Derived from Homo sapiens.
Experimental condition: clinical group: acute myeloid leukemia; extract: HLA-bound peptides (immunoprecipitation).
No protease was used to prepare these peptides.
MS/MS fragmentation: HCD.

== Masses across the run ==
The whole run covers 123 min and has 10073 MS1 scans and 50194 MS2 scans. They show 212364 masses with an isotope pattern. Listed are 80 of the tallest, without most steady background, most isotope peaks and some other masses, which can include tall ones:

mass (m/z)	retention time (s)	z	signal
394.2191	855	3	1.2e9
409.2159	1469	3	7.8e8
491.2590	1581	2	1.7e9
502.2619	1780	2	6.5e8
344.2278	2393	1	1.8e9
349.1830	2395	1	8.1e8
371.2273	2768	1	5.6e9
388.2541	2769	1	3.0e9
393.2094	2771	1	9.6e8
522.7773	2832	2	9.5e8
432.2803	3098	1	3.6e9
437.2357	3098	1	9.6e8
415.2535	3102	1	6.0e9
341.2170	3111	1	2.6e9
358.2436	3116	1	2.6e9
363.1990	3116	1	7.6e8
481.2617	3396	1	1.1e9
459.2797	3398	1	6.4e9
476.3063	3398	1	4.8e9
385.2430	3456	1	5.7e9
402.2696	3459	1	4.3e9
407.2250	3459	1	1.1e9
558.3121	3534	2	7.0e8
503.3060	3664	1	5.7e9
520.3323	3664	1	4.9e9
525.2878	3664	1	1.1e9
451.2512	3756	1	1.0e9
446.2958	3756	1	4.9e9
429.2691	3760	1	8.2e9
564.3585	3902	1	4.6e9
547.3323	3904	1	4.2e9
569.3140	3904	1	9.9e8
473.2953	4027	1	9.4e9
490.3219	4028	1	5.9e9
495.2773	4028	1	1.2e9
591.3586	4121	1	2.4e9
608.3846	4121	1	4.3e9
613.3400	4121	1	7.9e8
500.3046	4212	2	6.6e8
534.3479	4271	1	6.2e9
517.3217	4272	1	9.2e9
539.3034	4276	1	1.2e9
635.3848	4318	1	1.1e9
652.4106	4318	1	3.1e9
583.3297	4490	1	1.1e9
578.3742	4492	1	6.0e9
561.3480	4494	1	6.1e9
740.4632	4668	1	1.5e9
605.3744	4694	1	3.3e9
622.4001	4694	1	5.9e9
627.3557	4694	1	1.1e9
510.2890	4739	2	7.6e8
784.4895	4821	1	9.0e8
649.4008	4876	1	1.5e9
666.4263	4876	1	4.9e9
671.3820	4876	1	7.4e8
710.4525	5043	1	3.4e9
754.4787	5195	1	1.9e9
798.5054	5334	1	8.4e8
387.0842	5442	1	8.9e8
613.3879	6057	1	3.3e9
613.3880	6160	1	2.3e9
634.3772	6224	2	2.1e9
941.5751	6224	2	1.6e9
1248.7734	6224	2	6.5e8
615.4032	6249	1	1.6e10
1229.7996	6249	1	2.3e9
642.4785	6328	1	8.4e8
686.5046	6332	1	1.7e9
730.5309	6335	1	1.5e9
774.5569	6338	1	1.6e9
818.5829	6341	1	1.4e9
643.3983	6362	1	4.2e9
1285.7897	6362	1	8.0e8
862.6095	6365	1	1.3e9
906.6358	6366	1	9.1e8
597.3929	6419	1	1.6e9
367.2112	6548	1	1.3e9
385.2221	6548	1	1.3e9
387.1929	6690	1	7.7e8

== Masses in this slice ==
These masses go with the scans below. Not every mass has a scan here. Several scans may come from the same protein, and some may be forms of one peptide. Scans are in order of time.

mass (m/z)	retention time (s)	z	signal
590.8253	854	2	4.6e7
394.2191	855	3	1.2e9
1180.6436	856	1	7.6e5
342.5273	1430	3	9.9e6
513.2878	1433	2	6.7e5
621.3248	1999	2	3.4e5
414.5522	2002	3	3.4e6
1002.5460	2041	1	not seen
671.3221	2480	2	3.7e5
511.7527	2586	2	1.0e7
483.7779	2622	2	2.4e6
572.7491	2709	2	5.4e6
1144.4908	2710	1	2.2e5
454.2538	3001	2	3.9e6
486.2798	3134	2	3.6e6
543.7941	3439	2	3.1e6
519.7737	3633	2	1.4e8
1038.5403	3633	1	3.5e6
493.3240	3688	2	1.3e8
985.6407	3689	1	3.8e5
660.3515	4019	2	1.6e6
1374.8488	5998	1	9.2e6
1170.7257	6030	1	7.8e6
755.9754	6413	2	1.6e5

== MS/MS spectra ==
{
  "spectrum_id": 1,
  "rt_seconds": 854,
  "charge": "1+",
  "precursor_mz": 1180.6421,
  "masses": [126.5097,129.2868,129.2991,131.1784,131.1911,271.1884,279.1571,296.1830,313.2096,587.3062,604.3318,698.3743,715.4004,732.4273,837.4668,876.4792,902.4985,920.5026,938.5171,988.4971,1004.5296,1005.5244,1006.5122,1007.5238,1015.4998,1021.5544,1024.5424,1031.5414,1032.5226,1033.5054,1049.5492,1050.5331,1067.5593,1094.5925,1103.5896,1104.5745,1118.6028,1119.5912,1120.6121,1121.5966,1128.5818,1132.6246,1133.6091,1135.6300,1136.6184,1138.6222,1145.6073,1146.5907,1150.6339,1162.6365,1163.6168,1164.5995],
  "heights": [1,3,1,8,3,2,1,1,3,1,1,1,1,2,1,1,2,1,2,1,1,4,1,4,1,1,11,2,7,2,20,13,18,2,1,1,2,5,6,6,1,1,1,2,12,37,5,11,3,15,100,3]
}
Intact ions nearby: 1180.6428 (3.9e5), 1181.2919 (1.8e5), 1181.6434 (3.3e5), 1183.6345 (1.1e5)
Assignments:
mz,ion
1024.54,y8
313.21,b2 +RR
604.33,b4 +YQ
732.43,b5 +K
920.50,b7 +ST
1049.55,b8 +E
1007.52,y8-NH3
587.31,b4-NH3
715.40,b5-NH3
902.50,b7-H2O
1031.54,b8-H2O
1032.52,b8-NH3
1021.55,a8
1162.64,parent-H2O
1163.62,parent-NH3
Best hit: RRYQKSTEL
Match confidence: 99%
From: Histone H3.1 (H3C1, P68431) (or a close relative)

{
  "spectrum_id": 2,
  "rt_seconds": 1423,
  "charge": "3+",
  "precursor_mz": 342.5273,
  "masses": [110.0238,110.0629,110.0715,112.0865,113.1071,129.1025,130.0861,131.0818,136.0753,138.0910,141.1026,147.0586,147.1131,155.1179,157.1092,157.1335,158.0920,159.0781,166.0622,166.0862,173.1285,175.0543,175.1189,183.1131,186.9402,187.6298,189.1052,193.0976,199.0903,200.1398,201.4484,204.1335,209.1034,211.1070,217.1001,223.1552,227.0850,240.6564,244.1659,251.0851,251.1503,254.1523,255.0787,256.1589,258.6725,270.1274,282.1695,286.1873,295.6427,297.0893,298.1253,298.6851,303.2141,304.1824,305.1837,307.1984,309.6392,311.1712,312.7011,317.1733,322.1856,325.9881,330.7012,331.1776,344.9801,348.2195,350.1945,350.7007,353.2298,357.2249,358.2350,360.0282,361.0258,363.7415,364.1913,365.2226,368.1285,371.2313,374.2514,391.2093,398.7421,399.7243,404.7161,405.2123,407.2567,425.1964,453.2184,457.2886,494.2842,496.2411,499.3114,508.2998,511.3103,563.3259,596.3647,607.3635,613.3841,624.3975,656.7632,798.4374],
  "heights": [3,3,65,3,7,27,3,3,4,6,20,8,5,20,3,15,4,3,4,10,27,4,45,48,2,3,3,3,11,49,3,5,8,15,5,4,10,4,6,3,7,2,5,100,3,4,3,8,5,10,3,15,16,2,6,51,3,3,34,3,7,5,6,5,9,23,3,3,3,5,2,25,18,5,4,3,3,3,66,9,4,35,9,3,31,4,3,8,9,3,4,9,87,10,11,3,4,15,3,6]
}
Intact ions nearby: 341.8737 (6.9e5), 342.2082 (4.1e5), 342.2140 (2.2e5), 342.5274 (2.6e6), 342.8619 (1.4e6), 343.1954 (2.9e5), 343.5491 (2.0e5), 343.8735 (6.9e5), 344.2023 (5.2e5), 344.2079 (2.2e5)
Assignments:
mz,ion
175.12,y1 +R
303.21,y2 +K
374.25,y3 +A
187.63,y3++
511.31,y4 +H
256.16,y4++
624.40,y5 +I
312.70,y5++
348.22,y6++ +A
798.44,y7 +C
399.72,y7++
157.11,y1-H2O
158.09,y1-NH3
286.19,y2-NH3
357.22,y3-NH3
494.28,y4-NH3
607.36,y5-NH3
391.21,y7-NH3++
211.11,b2-NH3
200.14,a2
147.06,int. CA-CO
175.05,int. CA
189.11,int. LC-CO
209.10,int. HA
217.10,int. LC
223.16,int. IH-CO
251.15,int. IH
322.19,int. AIH
425.20,int. CAIH
110.07,imm H
112.09,imm R-NH3
Best hit: NLCAIHAKR
Match confidence: 99%
From: Histone H3.1 (H3C1, P68431) (or a close relative)

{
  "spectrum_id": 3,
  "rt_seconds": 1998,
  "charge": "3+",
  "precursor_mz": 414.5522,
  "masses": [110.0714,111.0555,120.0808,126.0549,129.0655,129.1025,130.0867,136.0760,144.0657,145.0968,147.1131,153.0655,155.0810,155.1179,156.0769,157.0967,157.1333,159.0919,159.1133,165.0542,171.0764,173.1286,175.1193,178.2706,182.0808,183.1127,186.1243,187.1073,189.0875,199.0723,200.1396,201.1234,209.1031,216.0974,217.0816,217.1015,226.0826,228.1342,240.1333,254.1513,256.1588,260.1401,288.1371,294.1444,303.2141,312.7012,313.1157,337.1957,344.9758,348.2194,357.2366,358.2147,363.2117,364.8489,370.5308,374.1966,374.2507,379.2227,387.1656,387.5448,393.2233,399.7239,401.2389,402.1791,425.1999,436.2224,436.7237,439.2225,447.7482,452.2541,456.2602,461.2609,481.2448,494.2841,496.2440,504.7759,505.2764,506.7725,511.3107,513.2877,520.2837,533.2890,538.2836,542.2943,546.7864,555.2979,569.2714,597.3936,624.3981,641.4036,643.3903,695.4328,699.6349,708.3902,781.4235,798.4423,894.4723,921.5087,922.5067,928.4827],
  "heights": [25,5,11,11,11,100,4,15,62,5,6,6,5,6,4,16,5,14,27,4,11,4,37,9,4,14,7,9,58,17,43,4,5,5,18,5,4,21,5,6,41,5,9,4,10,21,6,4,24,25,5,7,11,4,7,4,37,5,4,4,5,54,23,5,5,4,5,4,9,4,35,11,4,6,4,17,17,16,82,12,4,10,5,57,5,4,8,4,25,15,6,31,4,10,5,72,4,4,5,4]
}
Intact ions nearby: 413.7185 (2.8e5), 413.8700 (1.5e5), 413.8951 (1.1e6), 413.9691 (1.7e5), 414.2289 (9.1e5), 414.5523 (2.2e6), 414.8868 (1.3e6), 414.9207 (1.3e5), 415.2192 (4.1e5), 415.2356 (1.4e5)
Compared with scan 2, this peptide measures about 216.07 Da heavier. Recurring here: scan 2's y3, y4, y4++, y5, y5++, y6++, y7 and y7++.
Assignments:
mz,ion
175.12,y1 +R
303.21,y2 +K
374.25,y3 +A
511.31,y4 +H
256.16,y4++
624.40,y5 +I
312.70,y5++
695.43,y6 +A
348.22,y6++
798.44,y7 +C
399.72,y7++
513.29,y9++ +NL
217.08,b2 +DT
494.28,y4-NH3
447.75,y8-NH3++
504.78,y9-NH3++
555.30,y10-NH3++
199.07,b2-H2O
313.12,b3-H2O
189.09,a2
200.14,int. AK
209.10,int. HA
216.10,int. TN
217.10,int. LC
228.13,int. NL
288.14,int. LCA
337.20,int. HAK
393.22,int. AIHA
402.18,int. NLCA
425.20,int. CAIH
110.07,imm H
505.28,y9-NH3++ 13C
Best hit: DTNLCAIHAKR
Match confidence: 99%
From: Histone H3.1 (H3C1, P68431) (or a close relative)

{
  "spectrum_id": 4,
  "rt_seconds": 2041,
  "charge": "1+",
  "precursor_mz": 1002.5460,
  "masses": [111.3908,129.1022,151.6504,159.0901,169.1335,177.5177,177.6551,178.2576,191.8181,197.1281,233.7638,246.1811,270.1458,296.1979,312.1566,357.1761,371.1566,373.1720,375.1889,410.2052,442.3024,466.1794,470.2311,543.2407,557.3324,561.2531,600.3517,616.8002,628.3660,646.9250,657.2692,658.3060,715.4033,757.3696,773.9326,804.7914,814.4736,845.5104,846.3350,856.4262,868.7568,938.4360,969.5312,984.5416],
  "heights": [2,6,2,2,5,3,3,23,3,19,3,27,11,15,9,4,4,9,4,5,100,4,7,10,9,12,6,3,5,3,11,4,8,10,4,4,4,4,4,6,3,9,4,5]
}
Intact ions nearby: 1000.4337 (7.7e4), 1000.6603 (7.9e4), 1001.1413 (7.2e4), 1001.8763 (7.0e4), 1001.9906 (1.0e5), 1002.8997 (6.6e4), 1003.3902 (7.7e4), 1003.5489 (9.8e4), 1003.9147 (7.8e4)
Assignments:
mz,ion
246.18,y2 +VK
442.30,y4 +PV
557.33,y5 +D
628.37,y6 +A
715.40,y7 +S
814.47,y8 +V
375.19,b4
561.25,b6 +AD
658.31,b7 +P
757.37,b8 +V
856.43,b9 +V
129.10,y1-H2O
543.24,b6-H2O
984.54,parent-H2O
169.13,int. PV-CO
197.13,int. PV
296.20,int. PVV
312.16,int. DPV
371.16,int. SADP
373.17,int. VSAD
Best hit: STVSADPVVK
Match confidence: 99%
From: WASH complex subunit 4 (WASHC4, Q2M389)

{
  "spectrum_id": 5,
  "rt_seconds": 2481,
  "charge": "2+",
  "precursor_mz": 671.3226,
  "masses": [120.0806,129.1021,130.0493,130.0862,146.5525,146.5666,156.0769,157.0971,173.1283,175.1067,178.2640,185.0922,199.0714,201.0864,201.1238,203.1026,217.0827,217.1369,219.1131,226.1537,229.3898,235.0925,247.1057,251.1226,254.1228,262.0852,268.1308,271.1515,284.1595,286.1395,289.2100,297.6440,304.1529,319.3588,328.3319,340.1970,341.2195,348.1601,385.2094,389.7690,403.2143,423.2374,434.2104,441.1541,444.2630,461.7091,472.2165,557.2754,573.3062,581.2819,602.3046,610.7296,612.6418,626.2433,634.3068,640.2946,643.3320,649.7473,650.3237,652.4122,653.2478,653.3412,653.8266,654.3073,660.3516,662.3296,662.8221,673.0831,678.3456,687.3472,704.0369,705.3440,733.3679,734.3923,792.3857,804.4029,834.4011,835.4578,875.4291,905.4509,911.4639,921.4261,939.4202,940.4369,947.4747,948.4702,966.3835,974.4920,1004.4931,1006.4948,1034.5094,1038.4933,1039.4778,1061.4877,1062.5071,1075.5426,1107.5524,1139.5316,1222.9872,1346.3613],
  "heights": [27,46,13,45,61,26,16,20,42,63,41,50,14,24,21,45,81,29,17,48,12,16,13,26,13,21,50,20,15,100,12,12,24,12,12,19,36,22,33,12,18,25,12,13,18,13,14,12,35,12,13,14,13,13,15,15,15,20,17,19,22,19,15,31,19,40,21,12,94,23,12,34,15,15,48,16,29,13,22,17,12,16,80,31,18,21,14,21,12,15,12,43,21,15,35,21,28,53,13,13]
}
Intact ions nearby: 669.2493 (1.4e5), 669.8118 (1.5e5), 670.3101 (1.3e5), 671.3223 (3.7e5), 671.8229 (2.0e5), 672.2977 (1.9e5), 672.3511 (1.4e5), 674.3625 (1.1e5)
Assignments:
mz,ion
235.09,y2 +ES
581.28,y5 +KFA
678.35,y6 +P
792.39,y7 +N
939.42,y8 +M[+15.9949]
1038.49,y9 +V
1139.53,y10 +T
203.10,b2 +TT
304.15,b3 +T
403.21,b4 +V
1107.55,b10
217.08,y2-H2O
875.43,y8-CH4SO
921.43,y8-H2O
461.71,y8-NH3++
974.49,y9-CH4SO
1075.54,y10-CH4SO
185.09,b2-H2O
286.14,b3-H2O
385.21,b4-H2O
175.11,a2
340.20,int. NPK
348.16,int. TVM[+15.9949]
444.26,int. PKFA
573.31,int. PKFAE
120.08,imm F
Best hit: TTTVM[+15.9949]NPKFAES
Match confidence: 99%
From: Integrin beta-2 (ITGB2, P05107)

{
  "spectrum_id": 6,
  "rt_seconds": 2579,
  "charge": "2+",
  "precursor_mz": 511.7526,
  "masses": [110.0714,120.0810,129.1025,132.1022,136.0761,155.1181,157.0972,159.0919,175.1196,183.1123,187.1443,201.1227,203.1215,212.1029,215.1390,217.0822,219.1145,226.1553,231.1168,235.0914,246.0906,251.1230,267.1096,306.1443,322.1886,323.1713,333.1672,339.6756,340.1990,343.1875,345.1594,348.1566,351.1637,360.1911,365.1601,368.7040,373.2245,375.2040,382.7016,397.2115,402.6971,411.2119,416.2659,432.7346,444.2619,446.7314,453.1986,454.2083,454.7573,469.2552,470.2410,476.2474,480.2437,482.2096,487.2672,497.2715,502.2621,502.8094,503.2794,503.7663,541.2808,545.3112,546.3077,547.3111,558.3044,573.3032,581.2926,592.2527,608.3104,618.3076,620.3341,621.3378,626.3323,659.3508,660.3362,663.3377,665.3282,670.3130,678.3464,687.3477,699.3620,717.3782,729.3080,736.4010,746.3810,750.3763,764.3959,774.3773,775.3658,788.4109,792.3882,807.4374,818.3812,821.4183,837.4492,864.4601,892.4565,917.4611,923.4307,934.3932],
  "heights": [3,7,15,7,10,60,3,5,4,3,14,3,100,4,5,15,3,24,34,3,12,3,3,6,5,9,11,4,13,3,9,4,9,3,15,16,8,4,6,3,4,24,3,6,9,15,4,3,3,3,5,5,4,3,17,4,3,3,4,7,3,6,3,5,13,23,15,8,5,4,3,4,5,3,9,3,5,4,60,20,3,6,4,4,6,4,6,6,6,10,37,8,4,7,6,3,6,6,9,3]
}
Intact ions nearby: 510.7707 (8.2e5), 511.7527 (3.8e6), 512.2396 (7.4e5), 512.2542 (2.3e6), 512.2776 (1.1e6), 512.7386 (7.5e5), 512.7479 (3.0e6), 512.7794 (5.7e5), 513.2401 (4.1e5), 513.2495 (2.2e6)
Against scan 5, this peptide measures about 319.14 Da lighter. Recurring here: that scan's y2, y5, y6 and y7. Moved by the same mass: scan 5's b10 to 788.41 (b7 here).
Assignments:
mz,ion
235.09,y2 +ES
453.20,y4 +FA
581.29,y5 +K
678.35,y6 +P
339.68,y6++
792.39,y7 +N
923.43,y8 +M
231.12,b2 +VM
345.16,b3 +N
717.38,b6 +PKF
788.41,b7 +A
917.46,b8 +E
217.08,y2-H2O
660.34,y6-H2O
774.38,y7-H2O
775.37,y7-NH3
699.36,b6-H2O
203.12,a2
340.20,int. NPK
348.16,int. FAE
373.22,int. PKF
444.26,int. PKFA
476.25,int. KFAE
487.27,int. NPKF
573.30,int. PKFAE
120.08,imm F
Best hit: VMNPKFAES
Match confidence: 99%
From: Integrin beta-2 (ITGB2, P05107)

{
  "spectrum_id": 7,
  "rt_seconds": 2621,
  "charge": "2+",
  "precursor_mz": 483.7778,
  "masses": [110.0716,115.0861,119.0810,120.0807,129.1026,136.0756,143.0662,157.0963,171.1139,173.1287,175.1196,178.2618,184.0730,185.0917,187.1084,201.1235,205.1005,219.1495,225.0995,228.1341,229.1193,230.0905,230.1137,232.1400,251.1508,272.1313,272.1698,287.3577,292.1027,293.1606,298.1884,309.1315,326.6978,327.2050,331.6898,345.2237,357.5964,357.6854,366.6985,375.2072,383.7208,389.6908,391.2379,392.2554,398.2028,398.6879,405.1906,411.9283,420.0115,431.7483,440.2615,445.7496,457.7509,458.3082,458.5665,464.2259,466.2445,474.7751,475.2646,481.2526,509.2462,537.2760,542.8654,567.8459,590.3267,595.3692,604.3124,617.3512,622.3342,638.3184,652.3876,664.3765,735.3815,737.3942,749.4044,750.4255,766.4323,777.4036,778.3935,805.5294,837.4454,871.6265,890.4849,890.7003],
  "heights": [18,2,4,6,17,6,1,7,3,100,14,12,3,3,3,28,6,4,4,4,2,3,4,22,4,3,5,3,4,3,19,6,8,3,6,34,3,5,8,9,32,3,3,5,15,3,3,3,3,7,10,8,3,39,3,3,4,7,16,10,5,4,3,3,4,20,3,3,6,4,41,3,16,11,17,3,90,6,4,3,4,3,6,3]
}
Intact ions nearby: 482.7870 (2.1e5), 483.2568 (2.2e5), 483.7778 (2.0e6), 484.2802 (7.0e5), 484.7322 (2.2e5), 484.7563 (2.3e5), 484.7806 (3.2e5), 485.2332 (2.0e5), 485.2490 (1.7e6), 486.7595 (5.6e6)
Assignments:
mz,ion
175.12,y1 +R
232.14,y2 +G
345.22,y3 +L
458.31,y4 +L
595.37,y5 +H
298.19,y5++
652.39,y6 +G
326.70,y6++
766.43,y7 +N
383.72,y7++
440.26,y8++ +L
201.12,b2 +SL
509.25,b5 +NGH
622.33,b6 +L
749.40,y7-NH3
375.21,y7-NH3++
431.75,y8-NH3++
604.31,b6-H2O
173.13,a2
481.25,a5
474.78,parent-H2O++
475.26,parent-NH3++
171.11,int. LG
228.13,int. LN
251.15,int. HL
309.13,int. NGH
110.07,imm H
Best hit: SLNGHLLGR
Match confidence: 99%
From: Apoptotic protease-activating factor 1 (APAF1, O14727)

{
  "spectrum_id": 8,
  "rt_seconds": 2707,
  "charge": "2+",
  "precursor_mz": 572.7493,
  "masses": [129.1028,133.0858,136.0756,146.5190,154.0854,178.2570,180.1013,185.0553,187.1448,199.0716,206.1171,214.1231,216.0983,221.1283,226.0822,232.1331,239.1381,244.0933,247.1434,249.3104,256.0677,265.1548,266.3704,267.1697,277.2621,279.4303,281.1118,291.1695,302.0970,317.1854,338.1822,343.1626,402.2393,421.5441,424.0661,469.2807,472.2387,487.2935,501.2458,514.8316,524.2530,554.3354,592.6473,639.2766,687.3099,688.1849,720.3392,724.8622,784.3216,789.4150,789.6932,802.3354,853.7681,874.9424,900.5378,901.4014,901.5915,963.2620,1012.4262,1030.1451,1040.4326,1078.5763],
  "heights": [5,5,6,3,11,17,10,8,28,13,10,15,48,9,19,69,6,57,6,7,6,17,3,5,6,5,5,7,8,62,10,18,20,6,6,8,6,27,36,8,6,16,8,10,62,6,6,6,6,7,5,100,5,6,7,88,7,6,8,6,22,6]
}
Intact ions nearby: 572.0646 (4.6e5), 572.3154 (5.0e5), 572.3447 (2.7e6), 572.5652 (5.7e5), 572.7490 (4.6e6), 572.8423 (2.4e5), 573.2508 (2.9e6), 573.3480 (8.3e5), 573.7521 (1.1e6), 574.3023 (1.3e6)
Assignments:
mz,ion
338.18,y2 +RY
501.25,y3 +Y
687.31,y5 +GE
802.34,y6 +D
901.40,y7 +V
244.09,b2 +NE
343.16,b3 +V
784.32,y6-H2O
1012.43,y8-H2O
226.08,b2-H2O
216.10,a2
302.10,int. DGE
136.08,imm Y
Best hit: NEVDGEYRY
Match confidence: 99%
From: PR domain zinc finger protein 15 (PRDM15, P57071)

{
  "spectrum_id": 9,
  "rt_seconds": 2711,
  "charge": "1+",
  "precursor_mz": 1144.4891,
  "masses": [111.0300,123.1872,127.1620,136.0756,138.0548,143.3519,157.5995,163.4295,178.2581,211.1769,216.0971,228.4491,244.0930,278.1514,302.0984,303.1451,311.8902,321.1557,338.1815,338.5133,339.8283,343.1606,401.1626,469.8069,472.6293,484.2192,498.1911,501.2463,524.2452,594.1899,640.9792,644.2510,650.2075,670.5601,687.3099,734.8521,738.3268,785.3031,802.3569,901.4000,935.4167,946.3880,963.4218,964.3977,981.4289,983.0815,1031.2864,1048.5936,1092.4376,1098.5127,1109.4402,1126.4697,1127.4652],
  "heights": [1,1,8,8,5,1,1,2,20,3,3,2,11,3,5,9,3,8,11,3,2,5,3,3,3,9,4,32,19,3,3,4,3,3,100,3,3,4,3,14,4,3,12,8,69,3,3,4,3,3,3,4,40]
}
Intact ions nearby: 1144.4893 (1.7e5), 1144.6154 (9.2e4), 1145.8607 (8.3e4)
Same neutral mass as scan 8, at another charge and at about the same time. Recurring here: scan 8's b2, b3, y2, y3, y5 and y7.
Assignments:
mz,ion
338.18,y2 +RY
501.25,y3 +Y
687.31,y5 +GE
901.40,y7 +VD
244.09,b2 +NE
343.16,b3 +V
644.25,b6 +DGE
963.42,b8 +YR
785.30,y6-NH3
946.39,b8-NH3
216.10,a2
935.42,a8
1126.47,parent-H2O
1127.47,parent-NH3
302.10,int. DGE
136.08,imm Y
Best hit: NEVDGEYRY
Match confidence: 99%
From: PR domain zinc finger protein 15 (PRDM15, P57071)

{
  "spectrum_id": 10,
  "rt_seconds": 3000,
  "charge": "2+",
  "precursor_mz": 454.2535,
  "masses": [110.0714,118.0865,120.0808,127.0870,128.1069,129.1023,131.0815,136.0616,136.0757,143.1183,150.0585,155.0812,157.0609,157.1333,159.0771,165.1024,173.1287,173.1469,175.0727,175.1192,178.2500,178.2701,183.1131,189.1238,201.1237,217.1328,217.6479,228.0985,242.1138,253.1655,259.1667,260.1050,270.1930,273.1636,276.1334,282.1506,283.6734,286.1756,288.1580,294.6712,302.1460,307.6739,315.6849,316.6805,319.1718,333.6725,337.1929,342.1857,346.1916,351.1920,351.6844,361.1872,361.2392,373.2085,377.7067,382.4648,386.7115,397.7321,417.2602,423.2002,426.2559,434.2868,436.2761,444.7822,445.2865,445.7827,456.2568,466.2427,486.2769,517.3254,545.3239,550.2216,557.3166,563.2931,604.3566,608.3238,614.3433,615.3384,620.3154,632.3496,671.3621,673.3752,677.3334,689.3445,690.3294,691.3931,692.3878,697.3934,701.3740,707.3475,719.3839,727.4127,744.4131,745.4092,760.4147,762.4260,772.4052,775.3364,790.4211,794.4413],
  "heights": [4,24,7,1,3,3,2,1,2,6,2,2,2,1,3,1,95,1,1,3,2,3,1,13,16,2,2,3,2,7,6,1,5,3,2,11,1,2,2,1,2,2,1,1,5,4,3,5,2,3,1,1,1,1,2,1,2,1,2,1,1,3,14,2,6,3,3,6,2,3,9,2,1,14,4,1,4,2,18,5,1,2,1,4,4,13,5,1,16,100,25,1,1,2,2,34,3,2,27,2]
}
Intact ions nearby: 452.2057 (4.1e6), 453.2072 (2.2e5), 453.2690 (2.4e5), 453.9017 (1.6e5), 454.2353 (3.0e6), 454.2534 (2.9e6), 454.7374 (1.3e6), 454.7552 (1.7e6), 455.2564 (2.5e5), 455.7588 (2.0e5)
Assignments:
mz,ion
118.09,y1 +V
189.12,y2 +A
270.19,b2 +LR
417.26,b3 +F
545.32,b4 +Q
273.16,b4++
632.35,b5 +S
316.68,b5++
719.38,b6 +S
790.42,b7 +A
253.17,b2-NH3
614.34,b5-H2O
307.67,b5-H2O++
701.37,b6-H2O
351.19,b6-H2O++
351.68,b6-NH3++
772.41,b7-H2O
386.71,b7-H2O++
517.33,a4
604.36,a5
691.39,a6
762.43,a7
120.08,imm F
Best hit: LRFQSSAV
Match confidence: 99%
From: Histone H3.1 (H3C1, P68431) (or a close relative)

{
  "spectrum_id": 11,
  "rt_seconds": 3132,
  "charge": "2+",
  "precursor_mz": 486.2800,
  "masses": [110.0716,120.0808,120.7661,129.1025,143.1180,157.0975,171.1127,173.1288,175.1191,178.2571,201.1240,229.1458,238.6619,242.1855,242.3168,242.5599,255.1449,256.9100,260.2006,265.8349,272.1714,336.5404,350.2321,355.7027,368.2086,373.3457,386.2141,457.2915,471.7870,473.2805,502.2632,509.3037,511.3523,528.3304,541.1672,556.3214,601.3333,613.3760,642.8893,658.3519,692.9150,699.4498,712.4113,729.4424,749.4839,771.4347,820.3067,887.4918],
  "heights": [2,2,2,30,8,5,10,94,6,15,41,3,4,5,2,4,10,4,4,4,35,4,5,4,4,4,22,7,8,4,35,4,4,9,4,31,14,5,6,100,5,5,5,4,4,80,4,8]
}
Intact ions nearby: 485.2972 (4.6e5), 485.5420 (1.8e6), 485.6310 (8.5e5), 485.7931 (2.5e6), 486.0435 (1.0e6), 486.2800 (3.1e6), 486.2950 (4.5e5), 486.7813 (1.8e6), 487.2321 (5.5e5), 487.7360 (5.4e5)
Assignments:
mz,ion
175.12,y1 +R
272.17,y2 +P
502.26,y4 +TE
601.33,y5 +V
658.35,y6 +G
771.43,y7 +I
201.12,b2 +SI
255.14,y2-NH3
173.13,a2
129.10,int. GV-CO
143.12,int. IG-CO
157.10,int. GV
171.11,int. IG
Best hit: SIIGVTEPR
Match confidence: 99%
From: Probable ATP-dependent RNA helicase DHX37 (DHX37, Q8IY37)

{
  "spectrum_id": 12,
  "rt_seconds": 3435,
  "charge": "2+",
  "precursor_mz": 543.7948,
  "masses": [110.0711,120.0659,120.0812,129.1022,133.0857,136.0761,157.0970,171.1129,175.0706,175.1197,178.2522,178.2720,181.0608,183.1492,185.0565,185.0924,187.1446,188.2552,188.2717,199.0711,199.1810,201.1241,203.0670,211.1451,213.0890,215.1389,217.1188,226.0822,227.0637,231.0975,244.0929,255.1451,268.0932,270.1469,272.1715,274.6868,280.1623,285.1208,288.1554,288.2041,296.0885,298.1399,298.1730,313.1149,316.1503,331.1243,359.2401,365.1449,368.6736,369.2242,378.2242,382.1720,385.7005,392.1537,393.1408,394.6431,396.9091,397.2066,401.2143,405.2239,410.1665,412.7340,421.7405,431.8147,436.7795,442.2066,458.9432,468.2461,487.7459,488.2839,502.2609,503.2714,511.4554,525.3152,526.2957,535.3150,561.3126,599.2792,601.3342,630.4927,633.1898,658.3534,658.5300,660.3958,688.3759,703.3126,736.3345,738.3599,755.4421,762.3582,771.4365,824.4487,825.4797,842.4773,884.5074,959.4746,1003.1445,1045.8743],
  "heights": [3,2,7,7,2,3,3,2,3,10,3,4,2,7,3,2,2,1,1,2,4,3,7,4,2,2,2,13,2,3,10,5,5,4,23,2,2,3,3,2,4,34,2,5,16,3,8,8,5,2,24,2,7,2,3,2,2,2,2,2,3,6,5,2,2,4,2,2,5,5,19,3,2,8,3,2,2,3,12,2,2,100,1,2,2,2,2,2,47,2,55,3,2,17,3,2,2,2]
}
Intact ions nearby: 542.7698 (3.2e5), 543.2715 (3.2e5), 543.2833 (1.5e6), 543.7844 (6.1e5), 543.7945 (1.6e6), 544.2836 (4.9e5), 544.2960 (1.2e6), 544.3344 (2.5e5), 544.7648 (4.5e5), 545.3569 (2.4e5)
Relative to scan 11, the neutral mass is about 115.03 Da heavier. Shared peaks include that scan's y1, y2, y4, y5, y6 and y7. Moved by the same mass: scan 11's b2 to 316.15 (b3 here).
Assignments:
mz,ion
175.12,y1 +R
272.17,y2 +P
401.21,y3 +E
502.26,y4 +T
601.33,y5 +V
658.35,y6 +G
771.44,y7 +I
884.51,y8 +I
203.07,b2 +DS
316.15,b3 +I
255.15,y2-NH3
185.06,b2-H2O
298.14,b3-H2O
468.25,b5-H2O
175.07,a2
288.16,a3
129.10,int. GV-CO
157.10,int. GV
171.11,int. IG
201.12,int. SI
213.09,int. TE-H2O
231.10,int. TE
Best hit: DSIIGVTEPR
Match confidence: 99%
From: Probable ATP-dependent RNA helicase DHX37 (DHX37, Q8IY37)

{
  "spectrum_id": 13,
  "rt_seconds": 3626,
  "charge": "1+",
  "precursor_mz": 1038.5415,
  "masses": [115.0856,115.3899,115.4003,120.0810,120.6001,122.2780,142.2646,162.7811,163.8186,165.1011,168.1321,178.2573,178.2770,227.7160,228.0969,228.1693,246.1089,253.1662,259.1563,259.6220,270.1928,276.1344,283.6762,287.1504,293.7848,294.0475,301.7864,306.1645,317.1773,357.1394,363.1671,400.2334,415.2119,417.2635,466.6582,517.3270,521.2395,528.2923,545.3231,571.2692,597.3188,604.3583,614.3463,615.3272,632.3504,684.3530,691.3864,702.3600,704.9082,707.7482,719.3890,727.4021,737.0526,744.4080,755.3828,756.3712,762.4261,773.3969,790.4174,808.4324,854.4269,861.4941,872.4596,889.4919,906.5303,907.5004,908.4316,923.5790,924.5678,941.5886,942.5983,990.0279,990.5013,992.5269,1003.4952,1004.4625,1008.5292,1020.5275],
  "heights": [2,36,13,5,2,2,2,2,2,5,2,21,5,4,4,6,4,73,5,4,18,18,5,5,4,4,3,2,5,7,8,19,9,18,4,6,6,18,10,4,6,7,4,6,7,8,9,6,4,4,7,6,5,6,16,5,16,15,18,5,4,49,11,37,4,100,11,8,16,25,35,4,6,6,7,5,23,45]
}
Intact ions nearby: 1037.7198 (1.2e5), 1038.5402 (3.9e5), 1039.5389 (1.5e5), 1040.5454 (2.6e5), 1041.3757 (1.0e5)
Relative to scan 10, this peptide measures about 131.04 Da heavier. The peaks in common include scan 10's b2, b3, b4, b5, b6 and b7.
Assignments:
mz,ion
270.19,b2 +LR
417.26,b3 +F
545.32,b4 +Q
632.35,b5 +S
719.39,b6 +S
790.42,b7 +A
889.49,b8 +V
908.43,y8-NH3
528.29,b4-NH3
614.35,b5-H2O
615.33,b5-NH3
702.36,b6-NH3
773.40,b7-NH3
872.46,b8-NH3
517.33,a4
604.36,a5
691.39,a6
762.43,a7
861.49,a8
1020.53,parent-H2O
228.10,int. SSA-H2O
246.11,int. SSA
363.17,int. FQS
120.08,imm F
Best hit: LRFQSSAVM
Match confidence: 99%
From: Histone H3.1 (H3C1, P68431) (or a close relative)

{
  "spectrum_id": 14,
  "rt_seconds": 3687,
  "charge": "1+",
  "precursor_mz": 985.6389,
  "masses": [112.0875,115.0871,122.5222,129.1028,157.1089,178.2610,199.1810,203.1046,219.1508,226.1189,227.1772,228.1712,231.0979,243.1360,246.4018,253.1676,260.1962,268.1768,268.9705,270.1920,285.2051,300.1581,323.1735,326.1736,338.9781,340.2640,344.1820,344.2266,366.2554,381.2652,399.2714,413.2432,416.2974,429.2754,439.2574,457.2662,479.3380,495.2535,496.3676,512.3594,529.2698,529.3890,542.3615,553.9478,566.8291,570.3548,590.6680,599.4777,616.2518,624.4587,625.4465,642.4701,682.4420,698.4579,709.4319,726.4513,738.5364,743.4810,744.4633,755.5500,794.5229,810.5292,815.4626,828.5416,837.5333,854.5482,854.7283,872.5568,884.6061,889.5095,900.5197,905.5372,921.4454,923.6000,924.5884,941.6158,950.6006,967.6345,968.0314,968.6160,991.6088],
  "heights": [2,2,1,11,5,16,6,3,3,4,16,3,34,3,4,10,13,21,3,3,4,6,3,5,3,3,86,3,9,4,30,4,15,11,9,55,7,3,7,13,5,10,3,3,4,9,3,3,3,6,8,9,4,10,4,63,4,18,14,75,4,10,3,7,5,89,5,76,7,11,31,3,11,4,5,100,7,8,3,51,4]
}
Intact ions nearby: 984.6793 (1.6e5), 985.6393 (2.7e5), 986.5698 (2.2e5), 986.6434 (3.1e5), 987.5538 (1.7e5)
Assignments:
mz,ion
260.20,y2 +KL
416.30,y3 +R
529.39,y4 +I
642.47,y5 +L
755.55,y6 +L
884.61,y7 +E
231.10,b2 +TE
344.18,b3 +L
457.27,b4 +L
570.35,b5 +I
726.45,b6 +R
854.55,b7 +K
512.36,y4-NH3
625.45,y5-NH3
439.26,b4-H2O
709.43,b6-NH3
203.10,a2
698.46,a6
967.63,parent-H2O
968.62,parent-NH3
199.18,int. LL-CO
227.18,int. LL
243.14,int. EL
270.19,int. IR
285.21,int. RK
112.09,imm R-NH3
Best hit: TELLIRKL
Match confidence: 99%
From: Histone H3.1 (H3C1, P68431) (or a close relative)

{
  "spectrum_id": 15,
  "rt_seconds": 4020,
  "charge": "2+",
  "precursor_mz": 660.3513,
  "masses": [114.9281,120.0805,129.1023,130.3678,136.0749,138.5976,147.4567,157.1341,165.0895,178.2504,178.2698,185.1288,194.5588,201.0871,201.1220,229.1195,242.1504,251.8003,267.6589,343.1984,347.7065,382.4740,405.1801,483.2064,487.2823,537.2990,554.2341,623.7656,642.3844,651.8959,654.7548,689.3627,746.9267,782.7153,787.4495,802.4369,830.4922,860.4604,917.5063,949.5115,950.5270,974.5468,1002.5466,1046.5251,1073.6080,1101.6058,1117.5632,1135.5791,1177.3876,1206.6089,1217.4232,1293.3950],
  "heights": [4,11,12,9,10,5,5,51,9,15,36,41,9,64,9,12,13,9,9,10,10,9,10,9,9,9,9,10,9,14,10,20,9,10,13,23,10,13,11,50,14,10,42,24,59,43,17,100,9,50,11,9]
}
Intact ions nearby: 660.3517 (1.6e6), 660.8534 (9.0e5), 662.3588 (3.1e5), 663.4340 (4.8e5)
Assignments:
mz,ion
689.36,y7
802.44,y8 +I
949.51,y9 +F
1135.58,y11 +GE
1206.61,y12 +A
185.13,b2 +LA
242.15,b3 +G
787.45,b7
1002.55,b10 +ASG
1101.61,b11 +V
201.09,y2-H2O
1117.56,y11-H2O
157.13,a2
974.55,a10
1073.61,a11
201.12,int. VE-CO
229.12,int. VE
405.18,int. AGEF
120.08,imm F
Best hit: LAGEFIRASGVEA
Match confidence: 99%
From: Endoplasmic reticulum resident protein 29 (ERP29, P30040)

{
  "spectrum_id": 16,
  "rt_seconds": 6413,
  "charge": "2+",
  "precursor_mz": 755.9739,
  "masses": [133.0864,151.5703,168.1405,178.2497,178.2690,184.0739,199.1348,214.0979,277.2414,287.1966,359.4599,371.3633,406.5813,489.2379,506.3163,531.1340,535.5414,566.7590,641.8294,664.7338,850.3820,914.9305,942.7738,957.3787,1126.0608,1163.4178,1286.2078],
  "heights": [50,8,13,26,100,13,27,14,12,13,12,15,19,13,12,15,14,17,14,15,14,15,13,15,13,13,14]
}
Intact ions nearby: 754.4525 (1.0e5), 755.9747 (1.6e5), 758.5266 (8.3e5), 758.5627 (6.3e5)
Assignments: nothing assigned
Best hit: none found

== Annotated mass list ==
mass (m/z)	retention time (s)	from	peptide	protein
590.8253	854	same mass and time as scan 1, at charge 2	RRYQKSTEL	H3C1 (or a close relative)
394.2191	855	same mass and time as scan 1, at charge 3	RRYQKSTEL	H3C1 (or a close relative)
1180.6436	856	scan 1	RRYQKSTEL	H3C1 (or a close relative)
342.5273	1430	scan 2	NLCAIHAKR	H3C1 (or a close relative)
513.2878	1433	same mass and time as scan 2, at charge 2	NLCAIHAKR	H3C1 (or a close relative)
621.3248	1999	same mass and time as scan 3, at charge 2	DTNLCAIHAKR	H3C1 (or a close relative)
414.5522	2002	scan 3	DTNLCAIHAKR	H3C1 (or a close relative)
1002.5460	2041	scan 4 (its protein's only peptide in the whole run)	STVSADPVVK	WASHC4 (rests on one peptide)
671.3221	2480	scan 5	TTTVM[+15.9949]NPKFAES	ITGB2
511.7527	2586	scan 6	VMNPKFAES	ITGB2
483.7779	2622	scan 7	SLNGHLLGR	APAF1
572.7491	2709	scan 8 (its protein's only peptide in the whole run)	NEVDGEYRY	PRDM15 (rests on one peptide)
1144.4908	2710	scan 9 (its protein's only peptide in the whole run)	NEVDGEYRY	PRDM15 (rests on one peptide)
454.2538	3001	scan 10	LRFQSSAV	H3C1 (or a close relative)
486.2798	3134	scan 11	SIIGVTEPR	DHX37
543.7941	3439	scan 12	DSIIGVTEPR	DHX37
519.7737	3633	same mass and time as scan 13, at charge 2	LRFQSSAVM	H3C1 (or a close relative)
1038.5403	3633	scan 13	LRFQSSAVM	H3C1 (or a close relative)
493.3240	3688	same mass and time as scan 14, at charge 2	TELLIRKL	H3C1 (or a close relative)
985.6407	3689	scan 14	TELLIRKL	H3C1 (or a close relative)
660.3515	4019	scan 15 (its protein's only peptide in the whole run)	LAGEFIRASGVEA	ERP29 (rests on one peptide)
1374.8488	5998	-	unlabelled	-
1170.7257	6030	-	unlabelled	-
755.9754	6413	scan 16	unlabelled	-

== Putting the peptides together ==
- Scans 1, 2, 3, 10, 13 and 14: 6 peptides of Histone H3.1 (H3C1, P68431). These scans cover residues 53-66, 83-91 and 107-117 of its 136 residues. Each could also come from a close relative.
- Scans 5 and 6: 2 peptides of Integrin beta-2 (ITGB2, P05107). These scans cover residues 758-769 of its 769 residues.
- Scans 11 and 12: 2 peptides of Probable ATP-dependent RNA helicase DHX37 (DHX37, Q8IY37). These scans cover residues 298-307 of its 1157 residues.